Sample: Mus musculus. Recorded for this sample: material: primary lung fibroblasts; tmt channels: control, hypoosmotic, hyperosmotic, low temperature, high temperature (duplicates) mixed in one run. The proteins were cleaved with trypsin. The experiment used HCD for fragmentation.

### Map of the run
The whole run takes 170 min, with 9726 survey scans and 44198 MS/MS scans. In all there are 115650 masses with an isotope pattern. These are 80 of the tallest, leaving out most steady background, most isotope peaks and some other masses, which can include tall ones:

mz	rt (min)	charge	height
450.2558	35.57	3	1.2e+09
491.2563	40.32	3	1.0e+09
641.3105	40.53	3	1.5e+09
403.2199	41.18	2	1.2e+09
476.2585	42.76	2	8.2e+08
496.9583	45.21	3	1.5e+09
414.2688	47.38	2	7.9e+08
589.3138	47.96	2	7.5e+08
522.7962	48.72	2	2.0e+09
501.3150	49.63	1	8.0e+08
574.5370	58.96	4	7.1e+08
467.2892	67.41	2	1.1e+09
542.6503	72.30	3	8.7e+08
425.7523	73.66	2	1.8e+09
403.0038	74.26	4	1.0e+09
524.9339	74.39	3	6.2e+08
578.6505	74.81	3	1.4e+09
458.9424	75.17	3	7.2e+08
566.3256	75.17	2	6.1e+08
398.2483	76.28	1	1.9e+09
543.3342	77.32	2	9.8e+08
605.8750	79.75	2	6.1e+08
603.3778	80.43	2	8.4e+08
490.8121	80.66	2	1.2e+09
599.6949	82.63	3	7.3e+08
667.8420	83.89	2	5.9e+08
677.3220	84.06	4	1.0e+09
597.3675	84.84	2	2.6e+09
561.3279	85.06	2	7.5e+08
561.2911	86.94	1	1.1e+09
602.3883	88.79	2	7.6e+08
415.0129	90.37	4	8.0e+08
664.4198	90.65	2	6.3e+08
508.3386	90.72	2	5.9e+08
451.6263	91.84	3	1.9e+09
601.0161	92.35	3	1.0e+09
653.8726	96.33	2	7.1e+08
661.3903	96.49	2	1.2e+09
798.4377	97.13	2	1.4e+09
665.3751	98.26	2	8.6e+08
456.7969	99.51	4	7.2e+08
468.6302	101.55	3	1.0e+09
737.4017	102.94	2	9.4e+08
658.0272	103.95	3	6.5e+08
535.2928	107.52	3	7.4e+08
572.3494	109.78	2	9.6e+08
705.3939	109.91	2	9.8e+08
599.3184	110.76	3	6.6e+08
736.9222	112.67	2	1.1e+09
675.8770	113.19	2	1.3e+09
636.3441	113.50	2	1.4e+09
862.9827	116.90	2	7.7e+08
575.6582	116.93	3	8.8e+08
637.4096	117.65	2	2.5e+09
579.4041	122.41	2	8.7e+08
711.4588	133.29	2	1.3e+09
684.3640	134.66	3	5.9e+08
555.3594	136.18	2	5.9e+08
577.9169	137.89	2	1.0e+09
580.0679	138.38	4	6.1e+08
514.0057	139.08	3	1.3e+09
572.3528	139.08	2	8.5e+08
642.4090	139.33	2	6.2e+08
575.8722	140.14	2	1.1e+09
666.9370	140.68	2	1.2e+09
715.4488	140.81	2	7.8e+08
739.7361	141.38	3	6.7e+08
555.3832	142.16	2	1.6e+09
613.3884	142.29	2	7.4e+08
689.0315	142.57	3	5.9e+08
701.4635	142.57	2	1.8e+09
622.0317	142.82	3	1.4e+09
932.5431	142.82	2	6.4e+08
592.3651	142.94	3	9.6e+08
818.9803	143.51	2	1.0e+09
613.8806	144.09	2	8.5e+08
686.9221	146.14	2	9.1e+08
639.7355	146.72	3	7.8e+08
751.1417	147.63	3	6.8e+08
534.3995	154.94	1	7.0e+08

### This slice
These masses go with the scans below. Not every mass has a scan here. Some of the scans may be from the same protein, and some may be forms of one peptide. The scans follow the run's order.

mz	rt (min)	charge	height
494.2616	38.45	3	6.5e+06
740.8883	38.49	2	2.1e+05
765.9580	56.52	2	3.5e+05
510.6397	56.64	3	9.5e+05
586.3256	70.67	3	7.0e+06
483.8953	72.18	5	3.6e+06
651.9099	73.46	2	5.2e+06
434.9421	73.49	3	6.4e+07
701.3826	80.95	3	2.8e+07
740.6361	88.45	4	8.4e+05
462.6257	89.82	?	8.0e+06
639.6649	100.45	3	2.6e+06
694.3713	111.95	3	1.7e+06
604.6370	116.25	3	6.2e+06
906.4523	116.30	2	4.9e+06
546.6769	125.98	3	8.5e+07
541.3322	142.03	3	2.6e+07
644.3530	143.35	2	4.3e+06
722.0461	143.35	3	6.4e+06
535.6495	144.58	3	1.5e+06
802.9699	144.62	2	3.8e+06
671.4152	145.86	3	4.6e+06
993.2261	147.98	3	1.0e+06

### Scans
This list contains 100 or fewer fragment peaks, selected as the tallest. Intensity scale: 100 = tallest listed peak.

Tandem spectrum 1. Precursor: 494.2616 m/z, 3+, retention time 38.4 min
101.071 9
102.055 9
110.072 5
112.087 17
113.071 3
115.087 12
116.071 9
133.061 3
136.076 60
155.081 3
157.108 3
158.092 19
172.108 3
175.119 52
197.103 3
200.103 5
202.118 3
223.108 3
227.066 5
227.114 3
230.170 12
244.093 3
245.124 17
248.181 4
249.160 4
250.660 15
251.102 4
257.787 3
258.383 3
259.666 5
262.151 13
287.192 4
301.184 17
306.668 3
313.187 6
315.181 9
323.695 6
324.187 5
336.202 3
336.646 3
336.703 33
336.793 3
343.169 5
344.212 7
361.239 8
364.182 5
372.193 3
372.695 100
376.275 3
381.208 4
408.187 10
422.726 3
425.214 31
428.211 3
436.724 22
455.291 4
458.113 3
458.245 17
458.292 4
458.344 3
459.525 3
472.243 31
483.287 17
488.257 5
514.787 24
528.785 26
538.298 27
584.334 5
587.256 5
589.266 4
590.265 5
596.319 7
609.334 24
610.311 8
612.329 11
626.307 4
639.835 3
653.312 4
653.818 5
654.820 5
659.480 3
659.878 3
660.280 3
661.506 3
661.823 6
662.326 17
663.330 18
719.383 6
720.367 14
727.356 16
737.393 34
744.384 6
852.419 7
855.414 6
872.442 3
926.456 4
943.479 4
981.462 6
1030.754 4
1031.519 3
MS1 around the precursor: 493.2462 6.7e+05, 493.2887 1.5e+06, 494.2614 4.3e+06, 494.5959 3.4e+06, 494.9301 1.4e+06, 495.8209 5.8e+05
Candidate: [+229.1629]-GGREDQALYSR [almost certain, 99%]
Protein: 5-hydroxymethyl-dUMP N-hydrolase (Dnph1, Q80VJ3)
Peak assignments: 372.695 = b5++, 136.076 = immonium Y, 175.119 = y1, 737.393 = y6, 472.243 = b7++, 425.214 = y3, 538.298 = y4, 528.785 = b8++, 609.334 = y5, 436.724 = b6++, 158.092 = y1-NH3, 483.287 = b3-NH3, 245.124 = y2-NH3, 112.087 = immonium R-NH3, 727.356 = b5-NH3, 250.660 = b3++, 720.367 = y6-NH3, 262.151 = y2, 230.170 = tag ion, 612.329 = b4-NH3, 408.187 = y3-NH3, 315.181 = b4++, 102.055 = immonium E, 101.071 = immonium Q, 610.311 = b9++, 852.419 = y7, 344.212 = b2, 981.462 = y8, 744.384 = b5, 313.187 = int QAL, 855.414 = b6-NH3, 719.383 = y6-H2O, 364.182 = b5-NH3++, 343.169 = int GRE, 488.257 = precursor-H2O+++, 200.103 = int QA, 943.479 = b7, 926.456 = b7-NH3, 251.102 = int YS, 287.192 = b1, 172.108 = int QA-CO, 306.668 = b4-NH3++, 244.093 = int DQ, 428.211 = b6-NH3++, 157.108 = y1-H2O, 223.108 = int YS-CO, 872.442 = b6

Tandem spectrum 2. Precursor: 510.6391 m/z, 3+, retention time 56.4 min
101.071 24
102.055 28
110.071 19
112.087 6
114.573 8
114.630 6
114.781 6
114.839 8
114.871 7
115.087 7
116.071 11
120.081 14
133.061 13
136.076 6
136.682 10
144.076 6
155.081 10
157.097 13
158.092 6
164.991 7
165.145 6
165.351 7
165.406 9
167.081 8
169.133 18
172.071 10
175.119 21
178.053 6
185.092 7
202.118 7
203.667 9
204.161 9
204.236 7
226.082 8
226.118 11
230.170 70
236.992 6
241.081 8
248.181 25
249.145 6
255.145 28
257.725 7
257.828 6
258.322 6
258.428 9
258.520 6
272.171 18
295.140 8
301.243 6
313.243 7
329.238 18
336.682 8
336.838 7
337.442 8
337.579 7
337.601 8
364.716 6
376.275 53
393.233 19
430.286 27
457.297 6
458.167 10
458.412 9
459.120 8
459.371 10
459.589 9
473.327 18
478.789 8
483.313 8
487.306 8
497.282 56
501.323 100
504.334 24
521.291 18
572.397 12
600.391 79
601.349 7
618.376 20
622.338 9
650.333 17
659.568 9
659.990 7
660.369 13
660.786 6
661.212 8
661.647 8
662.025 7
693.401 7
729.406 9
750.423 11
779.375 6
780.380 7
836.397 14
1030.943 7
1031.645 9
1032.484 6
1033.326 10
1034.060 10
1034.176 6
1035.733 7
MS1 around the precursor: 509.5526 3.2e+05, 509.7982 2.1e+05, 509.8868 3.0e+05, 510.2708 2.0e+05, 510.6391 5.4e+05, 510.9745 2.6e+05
Candidate: [+229.1629]-VTAVPSQNQK[+229.1629] [almost certain, 99%]
Protein: Transmembrane protein 214 (Tmem214, Q8BM55)
Peak assignments: 501.323 = b3, 600.391 = b4, 230.170 = tag ion, 376.275 = y1, 430.286 = b2, 101.071 = immonium Q, 504.334 = y2, 618.376 = y3, 329.238 = b1, 473.327 = a3, 572.397 = a4, 729.406 = y4-NH3, 487.306 = y2-NH3, 483.313 = b3-H2O, 301.243 = a1

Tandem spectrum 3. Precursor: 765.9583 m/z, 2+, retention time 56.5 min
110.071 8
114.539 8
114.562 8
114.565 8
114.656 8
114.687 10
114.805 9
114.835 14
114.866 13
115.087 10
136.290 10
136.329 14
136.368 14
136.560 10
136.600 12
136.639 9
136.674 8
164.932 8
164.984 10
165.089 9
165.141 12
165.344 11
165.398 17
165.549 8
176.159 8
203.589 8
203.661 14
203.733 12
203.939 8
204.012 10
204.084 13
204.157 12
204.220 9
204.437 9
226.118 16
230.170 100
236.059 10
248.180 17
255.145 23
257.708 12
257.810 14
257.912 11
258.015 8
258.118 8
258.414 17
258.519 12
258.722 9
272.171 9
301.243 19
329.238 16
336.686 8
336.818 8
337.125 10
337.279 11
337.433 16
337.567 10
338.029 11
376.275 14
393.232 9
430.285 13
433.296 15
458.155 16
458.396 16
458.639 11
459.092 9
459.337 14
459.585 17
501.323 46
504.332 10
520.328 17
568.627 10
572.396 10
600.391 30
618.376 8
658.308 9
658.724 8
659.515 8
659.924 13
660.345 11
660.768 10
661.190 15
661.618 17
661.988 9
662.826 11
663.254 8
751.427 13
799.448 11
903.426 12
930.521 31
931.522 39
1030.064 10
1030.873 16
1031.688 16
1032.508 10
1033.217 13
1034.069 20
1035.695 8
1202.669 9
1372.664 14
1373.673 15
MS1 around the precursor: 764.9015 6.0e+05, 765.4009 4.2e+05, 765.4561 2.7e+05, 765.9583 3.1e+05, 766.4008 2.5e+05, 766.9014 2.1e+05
Candidate: [+229.1629]-VTAVPSQNQK[+229.1629] via the M+1 peak [highly likely, 85%]
Protein: Transmembrane protein 214 (Tmem214, Q8BM55)
Peak assignments: 230.170 = tag ion, 501.323 = b3, 931.522 = y6 isotope, 930.521 = y6, 600.391 = b4, 301.243 = a1, 329.238 = b1, 376.275 = y1, 430.285 = b2, 572.396 = a4, 504.332 = y2, 618.376 = y3

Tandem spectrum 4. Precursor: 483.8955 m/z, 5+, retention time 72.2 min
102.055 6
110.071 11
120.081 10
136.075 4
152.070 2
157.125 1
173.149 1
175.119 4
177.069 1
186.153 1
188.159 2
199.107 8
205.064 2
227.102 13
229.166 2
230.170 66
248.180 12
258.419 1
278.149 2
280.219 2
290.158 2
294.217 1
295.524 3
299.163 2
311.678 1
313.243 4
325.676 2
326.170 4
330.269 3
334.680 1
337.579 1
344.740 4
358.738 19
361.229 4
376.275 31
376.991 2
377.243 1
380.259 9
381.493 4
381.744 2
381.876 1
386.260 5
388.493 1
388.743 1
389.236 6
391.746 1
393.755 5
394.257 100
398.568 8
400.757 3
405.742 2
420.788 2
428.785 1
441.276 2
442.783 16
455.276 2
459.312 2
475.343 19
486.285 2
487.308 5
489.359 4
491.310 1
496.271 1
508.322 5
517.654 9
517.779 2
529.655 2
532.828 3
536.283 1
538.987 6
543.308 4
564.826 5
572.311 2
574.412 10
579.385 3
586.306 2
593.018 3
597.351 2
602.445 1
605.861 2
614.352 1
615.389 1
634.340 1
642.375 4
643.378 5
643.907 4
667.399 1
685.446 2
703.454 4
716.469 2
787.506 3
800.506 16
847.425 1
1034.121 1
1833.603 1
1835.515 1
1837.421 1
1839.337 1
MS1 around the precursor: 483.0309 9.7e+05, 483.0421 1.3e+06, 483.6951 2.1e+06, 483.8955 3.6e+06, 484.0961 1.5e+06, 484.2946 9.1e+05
Candidate: [+229.1629]-K[+229.1629]EAPPM[+15.9949]EK[+229.1629]PEVVK[+229.1629] via the M+1 peak [highly likely, 95%]
Protein: Small ribosomal subunit protein uS19 (Rps15, P62843)
Peak assignments: 394.257 = b3++, 230.170 = tag ion, 376.275 = y1, 475.343 = y2, 358.738 = b2++, 442.783 = b4++, 800.506 = y5, 227.102 = int PE, 574.412 = y3, 199.107 = int PE-CO, 102.055 = immonium E, 538.987 = b8+++, 487.308 = int EK[+229.1629], 564.826 = b6++, 703.454 = y4, 326.170 = int PEV, 643.907 = y7++, 400.757 = y5++, 579.385 = y6++, 787.506 = b3, 685.446 = y4-H2O, 716.469 = b2, 459.312 = int EK[+229.1629]-CO, 491.310 = b5++, 614.352 = b10+++, 634.340 = int M[+15.9949]EK[+229.1629], 294.217 = b1++

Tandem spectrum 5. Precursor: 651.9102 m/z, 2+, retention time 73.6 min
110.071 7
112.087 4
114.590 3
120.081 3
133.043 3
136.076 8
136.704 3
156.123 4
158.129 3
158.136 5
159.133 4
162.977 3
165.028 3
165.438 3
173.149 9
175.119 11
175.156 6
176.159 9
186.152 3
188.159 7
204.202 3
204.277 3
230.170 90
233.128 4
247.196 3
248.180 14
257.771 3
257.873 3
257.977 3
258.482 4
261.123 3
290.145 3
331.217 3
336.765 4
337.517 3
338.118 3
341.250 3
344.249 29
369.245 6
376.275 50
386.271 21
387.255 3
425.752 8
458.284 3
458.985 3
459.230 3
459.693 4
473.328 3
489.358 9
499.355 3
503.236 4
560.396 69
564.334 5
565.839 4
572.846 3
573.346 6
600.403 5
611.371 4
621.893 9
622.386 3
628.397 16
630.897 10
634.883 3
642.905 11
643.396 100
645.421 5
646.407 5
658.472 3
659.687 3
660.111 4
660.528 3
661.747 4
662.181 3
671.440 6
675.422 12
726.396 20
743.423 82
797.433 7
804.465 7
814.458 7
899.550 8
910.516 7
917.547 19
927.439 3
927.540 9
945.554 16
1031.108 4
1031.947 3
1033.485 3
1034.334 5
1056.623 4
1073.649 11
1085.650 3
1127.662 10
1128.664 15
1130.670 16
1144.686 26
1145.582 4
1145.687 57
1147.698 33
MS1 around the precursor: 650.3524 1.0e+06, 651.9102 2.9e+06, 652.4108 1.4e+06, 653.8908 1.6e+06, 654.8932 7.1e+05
Candidate: [+229.1629]-RLEDALK[+229.1629] [almost certain, 99%]
Protein: Transmembrane protein 214 (Tmem214, Q8BM55)
Peak assignments: 643.396 = precursor-NH3++, 230.170 = tag ion, 743.423 = b4, 560.396 = y3, 376.275 = y1, 386.271 = b1, 726.396 = b4-NH3, 917.547 = y6, 628.397 = b3, 675.422 = y4, 642.905 = precursor-H2O++, 489.358 = y2, 927.540 = b6, 899.550 = a6, 910.516 = b6-NH3, 814.458 = b5, 804.465 = y5, 797.433 = b5-NH3, 600.403 = a3, 611.371 = b3-NH3, 112.087 = immonium R-NH3, 499.355 = b2

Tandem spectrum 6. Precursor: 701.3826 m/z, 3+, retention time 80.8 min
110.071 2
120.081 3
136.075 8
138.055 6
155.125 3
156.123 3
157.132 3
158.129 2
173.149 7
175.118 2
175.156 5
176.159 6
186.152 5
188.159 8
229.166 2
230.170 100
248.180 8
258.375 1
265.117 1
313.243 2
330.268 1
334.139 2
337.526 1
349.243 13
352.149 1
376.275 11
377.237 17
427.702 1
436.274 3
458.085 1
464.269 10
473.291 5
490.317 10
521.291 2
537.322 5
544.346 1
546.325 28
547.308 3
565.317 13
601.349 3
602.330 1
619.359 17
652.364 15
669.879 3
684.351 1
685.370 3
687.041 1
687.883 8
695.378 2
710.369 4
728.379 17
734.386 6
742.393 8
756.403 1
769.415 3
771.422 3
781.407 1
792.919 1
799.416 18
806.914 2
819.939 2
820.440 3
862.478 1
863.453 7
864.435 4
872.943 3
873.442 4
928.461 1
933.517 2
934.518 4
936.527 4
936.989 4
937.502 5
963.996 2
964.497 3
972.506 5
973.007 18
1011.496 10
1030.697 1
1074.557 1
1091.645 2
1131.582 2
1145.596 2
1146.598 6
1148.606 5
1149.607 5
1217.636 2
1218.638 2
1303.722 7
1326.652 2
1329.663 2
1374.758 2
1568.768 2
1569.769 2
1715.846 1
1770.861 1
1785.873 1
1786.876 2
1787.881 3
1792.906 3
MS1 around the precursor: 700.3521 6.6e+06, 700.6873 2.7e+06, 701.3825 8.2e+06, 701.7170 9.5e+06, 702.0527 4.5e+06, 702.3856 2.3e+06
Candidate: [+229.1629]-FSTYAPDK[+229.1629]DENK[+229.1629] [almost certain, 99%]
Protein: Zinc finger CCCH domain-containing protein 15 (Zc3h15, Q3TIV5)
Peak assignments: 230.170 = tag ion, 546.325 = y5++, 799.416 = b5, 619.359 = y3, 728.379 = b4, 377.237 = b1, 652.364 = y7++, 565.317 = b3, 349.243 = a1, 376.275 = y1, 490.317 = y2, 464.269 = b2, 1011.496 = b7, 742.393 = b9++, 687.883 = y8++, 136.075 = immonium Y, 1303.722 = y7, 863.453 = y11++, 734.386 = y4, 473.291 = y2-NH3, 537.322 = a3, 710.369 = b4-H2O, 769.415 = y9++, 120.081 = immonium F, 685.370 = int PDK[+229.1629]D, 771.422 = a5, 436.274 = a2, 820.440 = y10++ isotope, 547.308 = b3-H2O, 601.349 = y3-H2O, 334.139 = int STY-H2O, 819.939 = y10++, 695.378 = precursor-H2O+++, 806.914 = b10++, 1374.758 = y8, 1091.645 = y5, 928.461 = int PDK[+229.1629]DEN, 352.149 = int STY, 602.330 = y3-NH3, 781.407 = b5-H2O, 265.117 = int TY

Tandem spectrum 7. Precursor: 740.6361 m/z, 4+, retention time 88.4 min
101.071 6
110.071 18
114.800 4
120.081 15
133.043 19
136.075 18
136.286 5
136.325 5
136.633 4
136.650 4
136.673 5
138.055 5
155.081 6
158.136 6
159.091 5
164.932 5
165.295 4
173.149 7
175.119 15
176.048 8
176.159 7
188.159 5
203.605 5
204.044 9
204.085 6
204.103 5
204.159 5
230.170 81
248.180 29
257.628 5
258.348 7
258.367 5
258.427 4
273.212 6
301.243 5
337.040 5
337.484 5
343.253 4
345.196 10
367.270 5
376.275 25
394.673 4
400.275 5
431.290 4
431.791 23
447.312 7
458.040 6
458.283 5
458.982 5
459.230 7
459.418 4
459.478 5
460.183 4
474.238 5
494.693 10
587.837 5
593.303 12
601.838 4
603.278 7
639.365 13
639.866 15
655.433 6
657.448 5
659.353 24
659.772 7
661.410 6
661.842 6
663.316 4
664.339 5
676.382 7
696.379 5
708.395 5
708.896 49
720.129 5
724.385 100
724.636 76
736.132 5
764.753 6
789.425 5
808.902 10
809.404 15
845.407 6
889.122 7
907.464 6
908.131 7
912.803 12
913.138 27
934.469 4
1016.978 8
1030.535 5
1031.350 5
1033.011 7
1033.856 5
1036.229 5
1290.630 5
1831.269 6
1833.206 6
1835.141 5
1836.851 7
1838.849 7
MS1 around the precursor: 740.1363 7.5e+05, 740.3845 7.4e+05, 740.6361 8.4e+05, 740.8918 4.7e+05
Candidate: [+229.1629]-DEELEK[+229.1629]DTM[+15.9949]DNWDEK[+229.1629]K[+229.1629] via the M+2 peak [highly likely, 85%]
Protein: Zinc finger CCCH domain-containing protein 15 (Zc3h15, Q3TIV5)
Peak assignments: 230.170 = tag ion, 376.275 = y1, 659.353 = b7++, 431.791 = y3++, 639.866 = y6++ isotope, 639.365 = y6++, 345.196 = b1, 603.278 = b3, 845.407 = b5, 474.238 = b2, 159.091 = immonium W, 367.270 = y2++, 601.838 = b6++

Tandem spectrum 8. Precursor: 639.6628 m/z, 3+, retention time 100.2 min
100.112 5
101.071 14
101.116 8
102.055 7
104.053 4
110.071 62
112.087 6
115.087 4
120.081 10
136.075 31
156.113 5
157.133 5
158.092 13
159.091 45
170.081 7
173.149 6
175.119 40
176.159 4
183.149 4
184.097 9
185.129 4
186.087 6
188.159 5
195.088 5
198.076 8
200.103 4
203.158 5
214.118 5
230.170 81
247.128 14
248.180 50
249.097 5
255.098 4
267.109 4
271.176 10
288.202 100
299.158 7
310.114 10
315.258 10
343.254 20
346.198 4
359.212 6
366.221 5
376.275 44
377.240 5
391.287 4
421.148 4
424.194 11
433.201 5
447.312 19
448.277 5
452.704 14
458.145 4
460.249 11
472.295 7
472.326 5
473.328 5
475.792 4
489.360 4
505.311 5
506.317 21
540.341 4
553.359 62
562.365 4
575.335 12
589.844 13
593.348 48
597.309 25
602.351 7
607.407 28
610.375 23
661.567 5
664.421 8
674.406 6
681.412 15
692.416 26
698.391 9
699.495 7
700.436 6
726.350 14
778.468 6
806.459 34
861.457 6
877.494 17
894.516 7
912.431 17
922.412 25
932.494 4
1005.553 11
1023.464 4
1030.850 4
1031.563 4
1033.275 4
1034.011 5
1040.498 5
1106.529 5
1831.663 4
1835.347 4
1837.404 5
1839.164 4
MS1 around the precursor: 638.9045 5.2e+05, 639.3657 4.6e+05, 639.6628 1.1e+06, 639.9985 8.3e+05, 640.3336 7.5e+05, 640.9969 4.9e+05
Candidate: [+229.1629]-IYSVNAQWEHGDLR [almost certain, 99%]
Protein: Bridge-like lipid transfer protein family member 3B (Bltp3b, A2RSJ4)
Peak assignments: 288.202 = y2, 230.170 = tag ion, 110.071 = immonium H, 593.348 = b3, 159.091 = immonium W, 175.119 = y1, 806.459 = b5, 136.075 = immonium Y, 692.416 = b4, 597.309 = y5, 506.317 = b2, 343.254 = b1, 877.494 = b6, 912.431 = y7, 101.071 = immonium Q, 726.350 = y6, 158.092 = y1-NH3, 575.335 = b3-H2O, 1005.553 = b7, 460.249 = y4, 310.114 = int HGD, 271.176 = y2-NH3, 315.258 = a1, 664.421 = a4, 299.158 = y5++, 102.055 = immonium E, 186.087 = int NA, 674.406 = b4-H2O, 778.468 = a5, 112.087 = immonium R-NH3, 249.097 = int EH-H2O, 214.118 = int VN, 1040.498 = y8, 195.088 = int HG, 200.103 = int AQ, 1023.464 = y8-NH3, 267.109 = int EH

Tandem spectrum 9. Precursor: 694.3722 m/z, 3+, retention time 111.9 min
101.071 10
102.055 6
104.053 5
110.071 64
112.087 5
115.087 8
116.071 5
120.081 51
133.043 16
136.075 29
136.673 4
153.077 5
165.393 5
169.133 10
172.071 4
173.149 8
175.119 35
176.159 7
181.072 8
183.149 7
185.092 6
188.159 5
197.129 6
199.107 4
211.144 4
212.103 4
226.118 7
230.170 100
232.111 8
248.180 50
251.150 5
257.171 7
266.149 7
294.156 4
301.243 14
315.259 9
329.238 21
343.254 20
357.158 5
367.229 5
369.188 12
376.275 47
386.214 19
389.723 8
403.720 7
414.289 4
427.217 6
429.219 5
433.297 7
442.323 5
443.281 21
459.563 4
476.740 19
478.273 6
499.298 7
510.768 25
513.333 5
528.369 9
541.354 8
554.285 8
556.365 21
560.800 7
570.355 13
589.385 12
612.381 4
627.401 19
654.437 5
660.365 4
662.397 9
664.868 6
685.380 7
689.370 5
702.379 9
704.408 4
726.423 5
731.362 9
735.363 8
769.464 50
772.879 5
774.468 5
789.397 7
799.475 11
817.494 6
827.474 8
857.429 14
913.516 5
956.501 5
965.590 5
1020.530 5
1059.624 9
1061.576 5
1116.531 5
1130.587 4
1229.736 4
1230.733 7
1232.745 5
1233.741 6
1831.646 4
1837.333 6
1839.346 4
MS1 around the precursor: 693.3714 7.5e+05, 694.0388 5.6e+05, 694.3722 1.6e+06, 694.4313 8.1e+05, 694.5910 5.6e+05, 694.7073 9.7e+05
Candidate: [+229.1629]-LPTLDPVC[+57.0215]VGDDGHK[+229.1629] [almost certain, 99%]
Protein: DDB1- and CUL4-associated factor 12 (Dcaf12, Q8BGZ3)
Peak assignments: 230.170 = tag ion, 110.071 = immonium H, 769.464 = b5, 376.275 = y1, 343.254 = b1, 133.043 = immonium C(cam), 857.429 = y6, 570.355 = y3, 315.259 = a1, 541.354 = b3, 685.380 = y4, 257.171 = y2++, 427.217 = int PTLD, 654.437 = b4, 965.590 = b7, 357.158 = int PVC[+57.0215], 956.501 = y7, 1116.531 = y8, 429.219 = y6++, 513.333 = y2

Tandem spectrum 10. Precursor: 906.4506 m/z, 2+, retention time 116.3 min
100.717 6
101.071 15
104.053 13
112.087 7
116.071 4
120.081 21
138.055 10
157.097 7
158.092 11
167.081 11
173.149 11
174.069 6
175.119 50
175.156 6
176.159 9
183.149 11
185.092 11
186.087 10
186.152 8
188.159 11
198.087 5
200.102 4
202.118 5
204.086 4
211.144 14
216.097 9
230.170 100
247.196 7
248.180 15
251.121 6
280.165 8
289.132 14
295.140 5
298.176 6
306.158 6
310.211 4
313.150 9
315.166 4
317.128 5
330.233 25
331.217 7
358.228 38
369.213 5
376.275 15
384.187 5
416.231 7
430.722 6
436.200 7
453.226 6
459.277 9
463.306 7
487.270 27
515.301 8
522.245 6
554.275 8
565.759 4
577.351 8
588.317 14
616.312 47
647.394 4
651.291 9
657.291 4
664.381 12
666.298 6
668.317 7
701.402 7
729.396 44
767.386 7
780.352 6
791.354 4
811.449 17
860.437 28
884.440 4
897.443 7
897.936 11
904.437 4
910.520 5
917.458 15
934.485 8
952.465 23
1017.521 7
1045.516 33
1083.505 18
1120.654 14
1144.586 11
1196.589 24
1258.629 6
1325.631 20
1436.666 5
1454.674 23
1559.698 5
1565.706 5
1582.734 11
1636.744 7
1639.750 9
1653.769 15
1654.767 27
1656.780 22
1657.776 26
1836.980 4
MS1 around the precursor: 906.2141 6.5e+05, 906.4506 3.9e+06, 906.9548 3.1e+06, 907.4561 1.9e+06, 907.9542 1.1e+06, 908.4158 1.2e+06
Candidate: [+229.1629]-QEELMGQVNTFMR [almost certain, 99%]
Protein: Deoxyguanosine kinase, mitochondrial (Dguok, Q9QX60)
Peak assignments: 230.170 = tag ion, 175.119 = y1, 616.312 = b3, 729.396 = b4, 358.228 = b1, 1045.516 = b7, 860.437 = b5, 487.270 = b2, 330.233 = a1, 1196.589 = y10, 1454.674 = y12, 952.465 = y8, 120.081 = immonium F, 1325.631 = y11, 1083.505 = y9, 101.071 = immonium Q, 917.458 = b6, 289.132 = y2-NH3, 588.317 = a3, 104.053 = immonium M, 1144.586 = b8, 158.092 = y1-NH3, 897.936 = precursor-NH3++, 186.087 = int GQ, 459.277 = a2, 216.097 = int NT, 651.291 = y5-NH3, 554.275 = y4, 436.200 = y3-NH3, 668.317 = y5, 1017.521 = a7, 701.402 = a4, 112.087 = immonium R-NH3, 767.386 = y6, 897.443 = precursor-H2O++, 453.226 = y3, 306.158 = y2, 1258.629 = b9, 198.087 = int NT-H2O, 317.128 = int MGQ, 1436.666 = y12-H2O, 315.166 = int VNT

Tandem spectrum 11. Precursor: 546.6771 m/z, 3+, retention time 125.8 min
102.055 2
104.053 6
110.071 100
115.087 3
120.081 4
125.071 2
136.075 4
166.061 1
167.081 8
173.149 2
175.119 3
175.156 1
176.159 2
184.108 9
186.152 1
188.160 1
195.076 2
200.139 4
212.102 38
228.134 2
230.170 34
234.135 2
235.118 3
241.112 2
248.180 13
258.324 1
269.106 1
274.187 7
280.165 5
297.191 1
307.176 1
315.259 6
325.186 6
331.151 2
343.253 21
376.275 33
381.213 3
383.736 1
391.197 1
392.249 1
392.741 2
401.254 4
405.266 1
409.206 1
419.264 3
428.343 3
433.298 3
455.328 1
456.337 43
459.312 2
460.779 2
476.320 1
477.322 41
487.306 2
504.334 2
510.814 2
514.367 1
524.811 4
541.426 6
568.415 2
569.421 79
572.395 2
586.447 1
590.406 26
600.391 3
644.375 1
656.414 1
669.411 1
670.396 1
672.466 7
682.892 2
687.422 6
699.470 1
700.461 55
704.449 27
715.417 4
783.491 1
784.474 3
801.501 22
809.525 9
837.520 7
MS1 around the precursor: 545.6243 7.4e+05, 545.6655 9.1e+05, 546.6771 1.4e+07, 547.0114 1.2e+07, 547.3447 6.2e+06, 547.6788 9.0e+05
Candidate: [+229.1629]-LLLMHPNLTK[+229.1629] [almost certain, 99%]
Protein: Transmembrane protein 214 (Tmem214, Q8BM55)
Peak assignments: 110.071 = immonium H, 569.421 = b3, 700.461 = b4, 456.337 = b2, 477.322 = y2, 212.102 = int PN, 230.170 = tag ion, 376.275 = y1, 704.449 = y4, 590.406 = y3, 801.501 = y5, 343.253 = b1, 184.108 = int PN-CO, 809.525 = a5, 672.466 = a4, 837.520 = b5, 315.259 = a1, 325.186 = int PNL, 104.053 = immonium M, 541.426 = a3, 687.422 = y4-NH3, 401.254 = y5++, 524.811 = b7++, 200.139 = int NL-CO, 235.118 = int HP, 428.343 = a2, 419.264 = b5++, 784.474 = y5-NH3, 459.312 = y2-H2O, 460.779 = y6-H2O++, 572.395 = y3-H2O, 241.112 = int MH-CO, 392.741 = y5-NH3++, 228.134 = int NL, 269.106 = int MH, 783.491 = y5-H2O, 392.249 = y5-H2O++

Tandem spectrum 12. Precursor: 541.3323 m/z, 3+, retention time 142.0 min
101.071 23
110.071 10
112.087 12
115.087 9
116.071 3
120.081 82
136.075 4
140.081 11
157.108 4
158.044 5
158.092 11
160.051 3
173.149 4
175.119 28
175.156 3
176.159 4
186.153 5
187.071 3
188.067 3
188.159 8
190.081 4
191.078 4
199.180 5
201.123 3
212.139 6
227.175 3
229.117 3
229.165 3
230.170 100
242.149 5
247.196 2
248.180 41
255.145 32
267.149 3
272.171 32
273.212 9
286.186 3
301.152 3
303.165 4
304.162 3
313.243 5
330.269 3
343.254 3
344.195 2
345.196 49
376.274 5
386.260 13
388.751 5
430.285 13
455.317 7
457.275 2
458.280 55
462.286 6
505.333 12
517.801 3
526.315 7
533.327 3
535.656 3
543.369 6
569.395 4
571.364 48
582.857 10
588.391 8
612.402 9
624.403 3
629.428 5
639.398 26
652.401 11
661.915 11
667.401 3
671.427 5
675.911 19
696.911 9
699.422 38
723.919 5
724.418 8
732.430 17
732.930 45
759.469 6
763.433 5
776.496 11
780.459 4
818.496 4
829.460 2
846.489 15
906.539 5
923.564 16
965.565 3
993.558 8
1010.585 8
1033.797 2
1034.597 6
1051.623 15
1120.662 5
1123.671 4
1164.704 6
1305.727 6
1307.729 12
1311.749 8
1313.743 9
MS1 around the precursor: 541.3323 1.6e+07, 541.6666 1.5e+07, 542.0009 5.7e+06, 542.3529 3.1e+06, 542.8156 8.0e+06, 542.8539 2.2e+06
Candidate: [+229.1629]-DLLQFFK[+229.1629]PR [almost certain, 99%]
Protein: Ubiquitin carboxyl-terminal hydrolase 7 (Usp7, Q6A4J8)
Peak assignments: 230.170 = tag ion, 120.081 = immonium F, 458.280 = b2, 345.196 = b1, 571.364 = b3, 699.422 = b4, 272.171 = y2, 255.145 = y2-NH3, 175.119 = y1, 639.398 = y8++, 101.071 = immonium Q, 675.911 = b7++, 923.564 = y5, 846.489 = b5, 1051.623 = y6, 430.285 = a2, 112.087 = immonium R-NH3, 505.333 = int FK[+229.1629], 776.496 = y4, 652.401 = int FFK[+229.1629], 158.092 = y1-NH3, 582.857 = y7++, 612.402 = y3-NH3, 993.558 = b6, 455.317 = int K[+229.1629]P, 526.315 = y6++, 1034.597 = y6-NH3, 759.469 = y4-NH3, 543.369 = a3, 462.286 = y5++, 1164.704 = y7, 629.428 = y3, 199.180 = int LL-CO, 242.149 = int LQ, 671.427 = a4, 906.539 = y5-NH3, 388.751 = y4++, 818.496 = a5, 780.459 = int QFFK[+229.1629], 157.108 = y1-H2O, 535.656 = precursor-NH3+++, 517.801 = y6-NH3++, 667.401 = b7-NH3++, 965.565 = a6, 227.175 = int LL, 829.460 = b5-NH3

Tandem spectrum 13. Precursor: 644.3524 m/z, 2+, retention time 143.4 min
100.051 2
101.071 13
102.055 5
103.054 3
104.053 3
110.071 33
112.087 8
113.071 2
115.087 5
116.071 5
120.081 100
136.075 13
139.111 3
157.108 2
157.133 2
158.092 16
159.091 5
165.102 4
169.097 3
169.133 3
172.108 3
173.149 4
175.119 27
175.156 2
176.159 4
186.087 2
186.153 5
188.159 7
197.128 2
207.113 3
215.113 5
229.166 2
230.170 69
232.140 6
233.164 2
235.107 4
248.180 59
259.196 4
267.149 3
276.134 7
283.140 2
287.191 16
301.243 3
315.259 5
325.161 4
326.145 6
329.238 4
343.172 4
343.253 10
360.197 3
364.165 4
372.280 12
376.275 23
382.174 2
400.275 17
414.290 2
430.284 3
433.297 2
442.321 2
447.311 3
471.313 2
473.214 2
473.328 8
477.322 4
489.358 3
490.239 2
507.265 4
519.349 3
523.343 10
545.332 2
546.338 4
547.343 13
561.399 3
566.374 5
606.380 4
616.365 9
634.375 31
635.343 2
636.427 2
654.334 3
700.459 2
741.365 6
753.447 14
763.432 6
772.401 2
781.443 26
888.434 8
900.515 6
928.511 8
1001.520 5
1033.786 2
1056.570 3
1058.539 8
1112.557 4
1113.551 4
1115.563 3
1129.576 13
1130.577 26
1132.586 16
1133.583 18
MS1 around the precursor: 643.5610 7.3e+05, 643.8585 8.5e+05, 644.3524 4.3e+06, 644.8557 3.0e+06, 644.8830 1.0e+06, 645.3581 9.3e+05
Candidate: [+229.1629]-GLFSFFQGR [almost certain, 99%]
Protein: MAU2 chromatid cohesion factor homolog (Mau2, Q9D2X5)
Peak assignments: 120.081 = immonium F, 230.170 = tag ion, 634.375 = b4, 175.119 = y1, 781.443 = b5, 400.275 = b2, 158.092 = y1-NH3, 287.191 = b1, 753.447 = a5, 101.071 = immonium Q, 547.343 = b3, 372.280 = a2, 616.365 = b4-H2O, 928.511 = b6, 888.434 = y7, 112.087 = immonium R-NH3, 741.365 = y6, 232.140 = y2, 763.432 = b5-H2O, 900.515 = a6, 215.113 = y2-NH3, 1001.520 = y8, 606.380 = a4, 259.196 = a1, 507.265 = y4, 364.165 = int FSF-H2O, 343.172 = y3-NH3, 654.334 = y5, 519.349 = a3, 360.197 = y3, 1056.570 = b7, 490.239 = y4-NH3, 382.174 = int FSF, 157.108 = y1-H2O, 635.343 = precursor-H2O++

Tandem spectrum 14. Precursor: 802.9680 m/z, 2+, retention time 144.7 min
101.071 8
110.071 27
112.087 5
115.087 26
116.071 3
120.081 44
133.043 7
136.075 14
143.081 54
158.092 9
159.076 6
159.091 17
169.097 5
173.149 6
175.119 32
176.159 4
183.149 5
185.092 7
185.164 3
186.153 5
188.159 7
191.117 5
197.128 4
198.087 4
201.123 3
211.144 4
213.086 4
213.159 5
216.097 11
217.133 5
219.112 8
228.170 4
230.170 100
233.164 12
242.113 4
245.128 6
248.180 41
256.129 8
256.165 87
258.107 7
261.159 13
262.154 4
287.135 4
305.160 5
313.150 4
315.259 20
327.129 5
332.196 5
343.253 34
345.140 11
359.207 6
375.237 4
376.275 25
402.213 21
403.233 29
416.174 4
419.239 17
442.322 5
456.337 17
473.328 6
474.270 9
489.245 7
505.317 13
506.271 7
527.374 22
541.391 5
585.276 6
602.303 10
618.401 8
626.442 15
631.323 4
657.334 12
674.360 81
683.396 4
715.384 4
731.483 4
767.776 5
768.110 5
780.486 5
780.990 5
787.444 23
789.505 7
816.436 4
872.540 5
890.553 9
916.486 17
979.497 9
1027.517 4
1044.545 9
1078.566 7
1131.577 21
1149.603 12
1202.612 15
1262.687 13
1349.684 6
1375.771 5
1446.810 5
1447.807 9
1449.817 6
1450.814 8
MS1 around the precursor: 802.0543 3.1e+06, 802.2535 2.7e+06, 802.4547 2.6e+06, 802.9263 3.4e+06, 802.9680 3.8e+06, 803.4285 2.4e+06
Candidate: [+229.1629]-LLAVYTLPSWGR [almost certain, 99%]
Protein: E3 ubiquitin-protein ligase RNF31 (Rnf31, Q924T7)
Peak assignments: 230.170 = tag ion, 343.253 = b1, 175.119 = y1, 527.374 = b3, 315.259 = a1, 456.337 = b2, 159.091 = immonium W, 626.442 = b4, 136.075 = immonium Y, 1262.687 = y11, 1149.603 = y10, 602.303 = y5, 979.497 = y8, 890.553 = b6, 158.092 = y1-NH3, 789.505 = b5, 1078.566 = y9, 585.276 = y5-NH3, 872.540 = b6-H2O, 112.087 = immonium R-NH3, 816.436 = y7, 715.384 = y6

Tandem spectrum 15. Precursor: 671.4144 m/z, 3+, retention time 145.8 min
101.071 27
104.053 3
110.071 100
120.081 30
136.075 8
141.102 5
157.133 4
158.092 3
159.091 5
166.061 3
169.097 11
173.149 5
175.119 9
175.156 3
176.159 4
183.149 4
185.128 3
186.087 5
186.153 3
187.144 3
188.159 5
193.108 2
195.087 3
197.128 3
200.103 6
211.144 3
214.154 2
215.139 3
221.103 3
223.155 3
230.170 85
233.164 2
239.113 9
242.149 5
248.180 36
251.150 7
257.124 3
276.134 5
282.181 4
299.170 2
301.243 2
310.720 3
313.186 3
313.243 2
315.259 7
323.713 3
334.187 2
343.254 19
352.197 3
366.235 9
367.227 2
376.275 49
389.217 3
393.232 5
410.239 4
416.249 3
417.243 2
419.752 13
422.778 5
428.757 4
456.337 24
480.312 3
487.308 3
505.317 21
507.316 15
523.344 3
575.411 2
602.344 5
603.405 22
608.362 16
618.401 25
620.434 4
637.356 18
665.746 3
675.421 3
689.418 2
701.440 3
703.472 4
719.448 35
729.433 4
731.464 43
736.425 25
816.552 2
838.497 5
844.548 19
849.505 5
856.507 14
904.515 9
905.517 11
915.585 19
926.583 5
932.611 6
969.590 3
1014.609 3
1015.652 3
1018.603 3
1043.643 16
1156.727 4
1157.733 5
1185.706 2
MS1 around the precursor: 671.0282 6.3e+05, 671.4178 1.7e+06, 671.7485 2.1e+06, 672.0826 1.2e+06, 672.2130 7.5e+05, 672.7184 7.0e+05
Candidate: [+229.1629]-LLFQLAQLHTLEK[+229.1629] [almost certain, 99%]
Protein: MAU2 chromatid cohesion factor homolog (Mau2, Q9D2X5)
Peak assignments: 110.071 = immonium H, 230.170 = tag ion, 376.275 = y1, 731.464 = b4, 719.448 = y4, 120.081 = immonium F, 101.071 = immonium Q, 618.401 = y3, 456.337 = b2, 603.405 = b3, 505.317 = y2, 844.548 = b5, 915.585 = b6, 343.254 = b1, 1043.643 = b7, 856.507 = y5, 419.752 = y5-H2O++, 239.113 = int HT, 251.150 = int LH, 315.259 = a1, 200.103 = int AQ, 242.149 = int QL, 838.497 = y5-H2O, 276.134 = int FQ, 1157.733 = b8 isotope, 1156.727 = b8, 428.757 = y5++, 703.472 = a4, 157.133 = int LA-CO, 701.440 = y4-H2O, 969.590 = y6, 185.128 = int LA, 313.186 = int QLA, 197.128 = int TL-H2O, 223.155 = int LH-CO, 487.308 = y2-H2O, 221.103 = int HT-H2O, 1015.652 = a7, 389.217 = int LFQ, 215.139 = int TL, 187.144 = int TL-CO, 352.197 = int LHT, 214.154 = int QL-CO, 334.187 = int LHT-H2O, 575.411 = a3, 816.552 = a5

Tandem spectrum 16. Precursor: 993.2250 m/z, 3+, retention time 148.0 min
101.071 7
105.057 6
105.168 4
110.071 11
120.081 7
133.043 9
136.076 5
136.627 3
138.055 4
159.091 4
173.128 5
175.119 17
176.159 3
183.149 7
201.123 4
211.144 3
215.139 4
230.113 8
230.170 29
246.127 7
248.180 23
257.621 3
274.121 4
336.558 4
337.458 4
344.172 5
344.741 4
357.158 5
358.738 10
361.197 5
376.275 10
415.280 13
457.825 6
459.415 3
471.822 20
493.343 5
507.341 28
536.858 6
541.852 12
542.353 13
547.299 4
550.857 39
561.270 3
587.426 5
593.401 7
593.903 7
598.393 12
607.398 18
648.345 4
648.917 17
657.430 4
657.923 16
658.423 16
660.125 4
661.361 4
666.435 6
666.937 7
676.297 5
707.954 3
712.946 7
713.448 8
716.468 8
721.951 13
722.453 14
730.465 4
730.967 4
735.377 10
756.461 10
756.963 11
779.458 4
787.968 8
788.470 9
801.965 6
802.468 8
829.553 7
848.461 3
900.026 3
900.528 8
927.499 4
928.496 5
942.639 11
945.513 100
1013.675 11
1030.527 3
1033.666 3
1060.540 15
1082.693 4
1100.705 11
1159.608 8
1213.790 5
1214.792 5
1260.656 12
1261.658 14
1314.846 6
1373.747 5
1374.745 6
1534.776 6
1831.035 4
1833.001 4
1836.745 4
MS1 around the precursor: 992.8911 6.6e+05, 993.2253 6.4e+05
Candidate: [+229.1629]-K[+229.1629]ELLASLTQC[+57.0215]LTVDPLSTSVWR via the M+2 peak [almost certain, 99%]
Protein: Transmembrane protein 214 (Tmem214, Q8BM55)
Peak assignments: 945.513 = y8, 550.857 = b6++, 230.170 = tag ion, 507.341 = b5++, 471.822 = b4++, 607.398 = b7++, 175.119 = y1, 648.917 = b8-H2O++, 658.423 = b8++ isotope, 657.923 = b8++, 1060.540 = y9, 1261.658 = y11 isotope, 722.453 = b9++ isotope, 542.353 = b6-H2O++ isotope, 721.951 = b9++, 415.280 = b3++, 598.393 = b7-H2O++, 1260.656 = y11, 541.852 = b6-H2O++, 1013.675 = b5, 1100.705 = b6, 942.639 = b4, 358.738 = b2++, 735.377 = y6, 133.043 = immonium C(cam), 802.468 = b10++ isotope, 716.468 = b2, 1159.608 = y10, 230.113 = int TQ, 713.448 = b9-H2O++ isotope, 900.528 = b12-H2O++ isotope, 712.946 = b9-H2O++, 246.127 = int C[+57.0215]L-CO, 183.149 = int PL-CO, 101.071 = immonium Q, 829.553 = b3, 1374.745 = y12 isotope, 801.965 = b10++, 1314.846 = b8, 344.172 = y2-NH3, 361.197 = y2, 928.496 = y8-H2O isotope, 587.426 = b1, 173.128 = int SL-CO, 1214.792 = b7 isotope, 1373.747 = y12, 1213.790 = b7, 215.139 = int LT, 547.299 = y4, 201.123 = int SL, 927.499 = y8-H2O, 1082.693 = b6-H2O, 159.091 = immonium W, 648.345 = y5, 274.121 = int C[+57.0215]L, 900.026 = b12-H2O++, 211.144 = int PL, 848.461 = y7

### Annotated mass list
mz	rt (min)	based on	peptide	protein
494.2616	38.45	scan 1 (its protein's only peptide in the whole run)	[+229.1629]-GGREDQALYSR	Dnph1 (rests on one peptide)
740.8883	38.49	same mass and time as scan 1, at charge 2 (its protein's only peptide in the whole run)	[+229.1629]-GGREDQALYSR	Dnph1 (rests on one peptide)
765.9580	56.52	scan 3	[+229.1629]-VTAVPSQNQK[+229.1629] via the M+1 peak	Tmem214
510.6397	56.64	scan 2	[+229.1629]-VTAVPSQNQK[+229.1629]	Tmem214
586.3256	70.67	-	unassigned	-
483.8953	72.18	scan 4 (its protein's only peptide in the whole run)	[+229.1629]-K[+229.1629]EAPPM[+15.9949]EK[+229.1629]PEVVK[+229.1629] via the M+1 peak	Rps15 (rests on one peptide)
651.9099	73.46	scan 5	[+229.1629]-RLEDALK[+229.1629]	Tmem214
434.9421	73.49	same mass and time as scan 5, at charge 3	[+229.1629]-RLEDALK[+229.1629]	Tmem214
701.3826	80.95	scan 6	[+229.1629]-FSTYAPDK[+229.1629]DENK[+229.1629]	Zc3h15
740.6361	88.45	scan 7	[+229.1629]-DEELEK[+229.1629]DTM[+15.9949]DNWDEK[+229.1629]K[+229.1629] via the M+2 peak	Zc3h15
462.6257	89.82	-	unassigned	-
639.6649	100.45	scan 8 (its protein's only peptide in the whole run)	[+229.1629]-IYSVNAQWEHGDLR	Bltp3b (rests on one peptide)
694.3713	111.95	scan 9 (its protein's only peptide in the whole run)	[+229.1629]-LPTLDPVC[+57.0215]VGDDGHK[+229.1629]	Dcaf12 (rests on one peptide)
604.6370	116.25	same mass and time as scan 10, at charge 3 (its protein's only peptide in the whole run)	[+229.1629]-QEELMGQVNTFMR	Dguok (rests on one peptide)
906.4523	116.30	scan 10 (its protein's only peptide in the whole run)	[+229.1629]-QEELMGQVNTFMR	Dguok (rests on one peptide)
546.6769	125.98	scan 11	[+229.1629]-LLLMHPNLTK[+229.1629]	Tmem214
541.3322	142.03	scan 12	[+229.1629]-DLLQFFK[+229.1629]PR	Usp7
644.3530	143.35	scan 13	[+229.1629]-GLFSFFQGR	Mau2
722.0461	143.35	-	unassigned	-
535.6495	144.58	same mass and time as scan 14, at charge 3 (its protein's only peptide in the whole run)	[+229.1629]-LLAVYTLPSWGR	Rnf31 (rests on one peptide)
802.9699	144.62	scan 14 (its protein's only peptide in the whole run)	[+229.1629]-LLAVYTLPSWGR	Rnf31 (rests on one peptide)
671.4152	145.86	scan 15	[+229.1629]-LLFQLAQLHTLEK[+229.1629]	Mau2
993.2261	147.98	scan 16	[+229.1629]-K[+229.1629]ELLASLTQC[+57.0215]LTVDPLSTSVWR via the M+2 peak	Tmem214

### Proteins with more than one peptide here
- Scans 2, 3, 5, 11 and 16: 4 peptides of Transmembrane protein 214 (Tmem214, Q8BM55). These scans cover residues 95-104, 110-116, 301-310 and 383-404 of its 687 residues.
- Scans 6 and 7: 2 peptides of Zinc finger CCCH domain-containing protein 15 (Zc3h15, Q3TIV5). These scans cover residues 142-157 and 355-366 of its 426 residues.
- Scans 13 and 15: 2 peptides of MAU2 chromatid cohesion factor homolog (Mau2, Q9D2X5). These scans cover residues 153-165 and 472-480 of its 619 residues.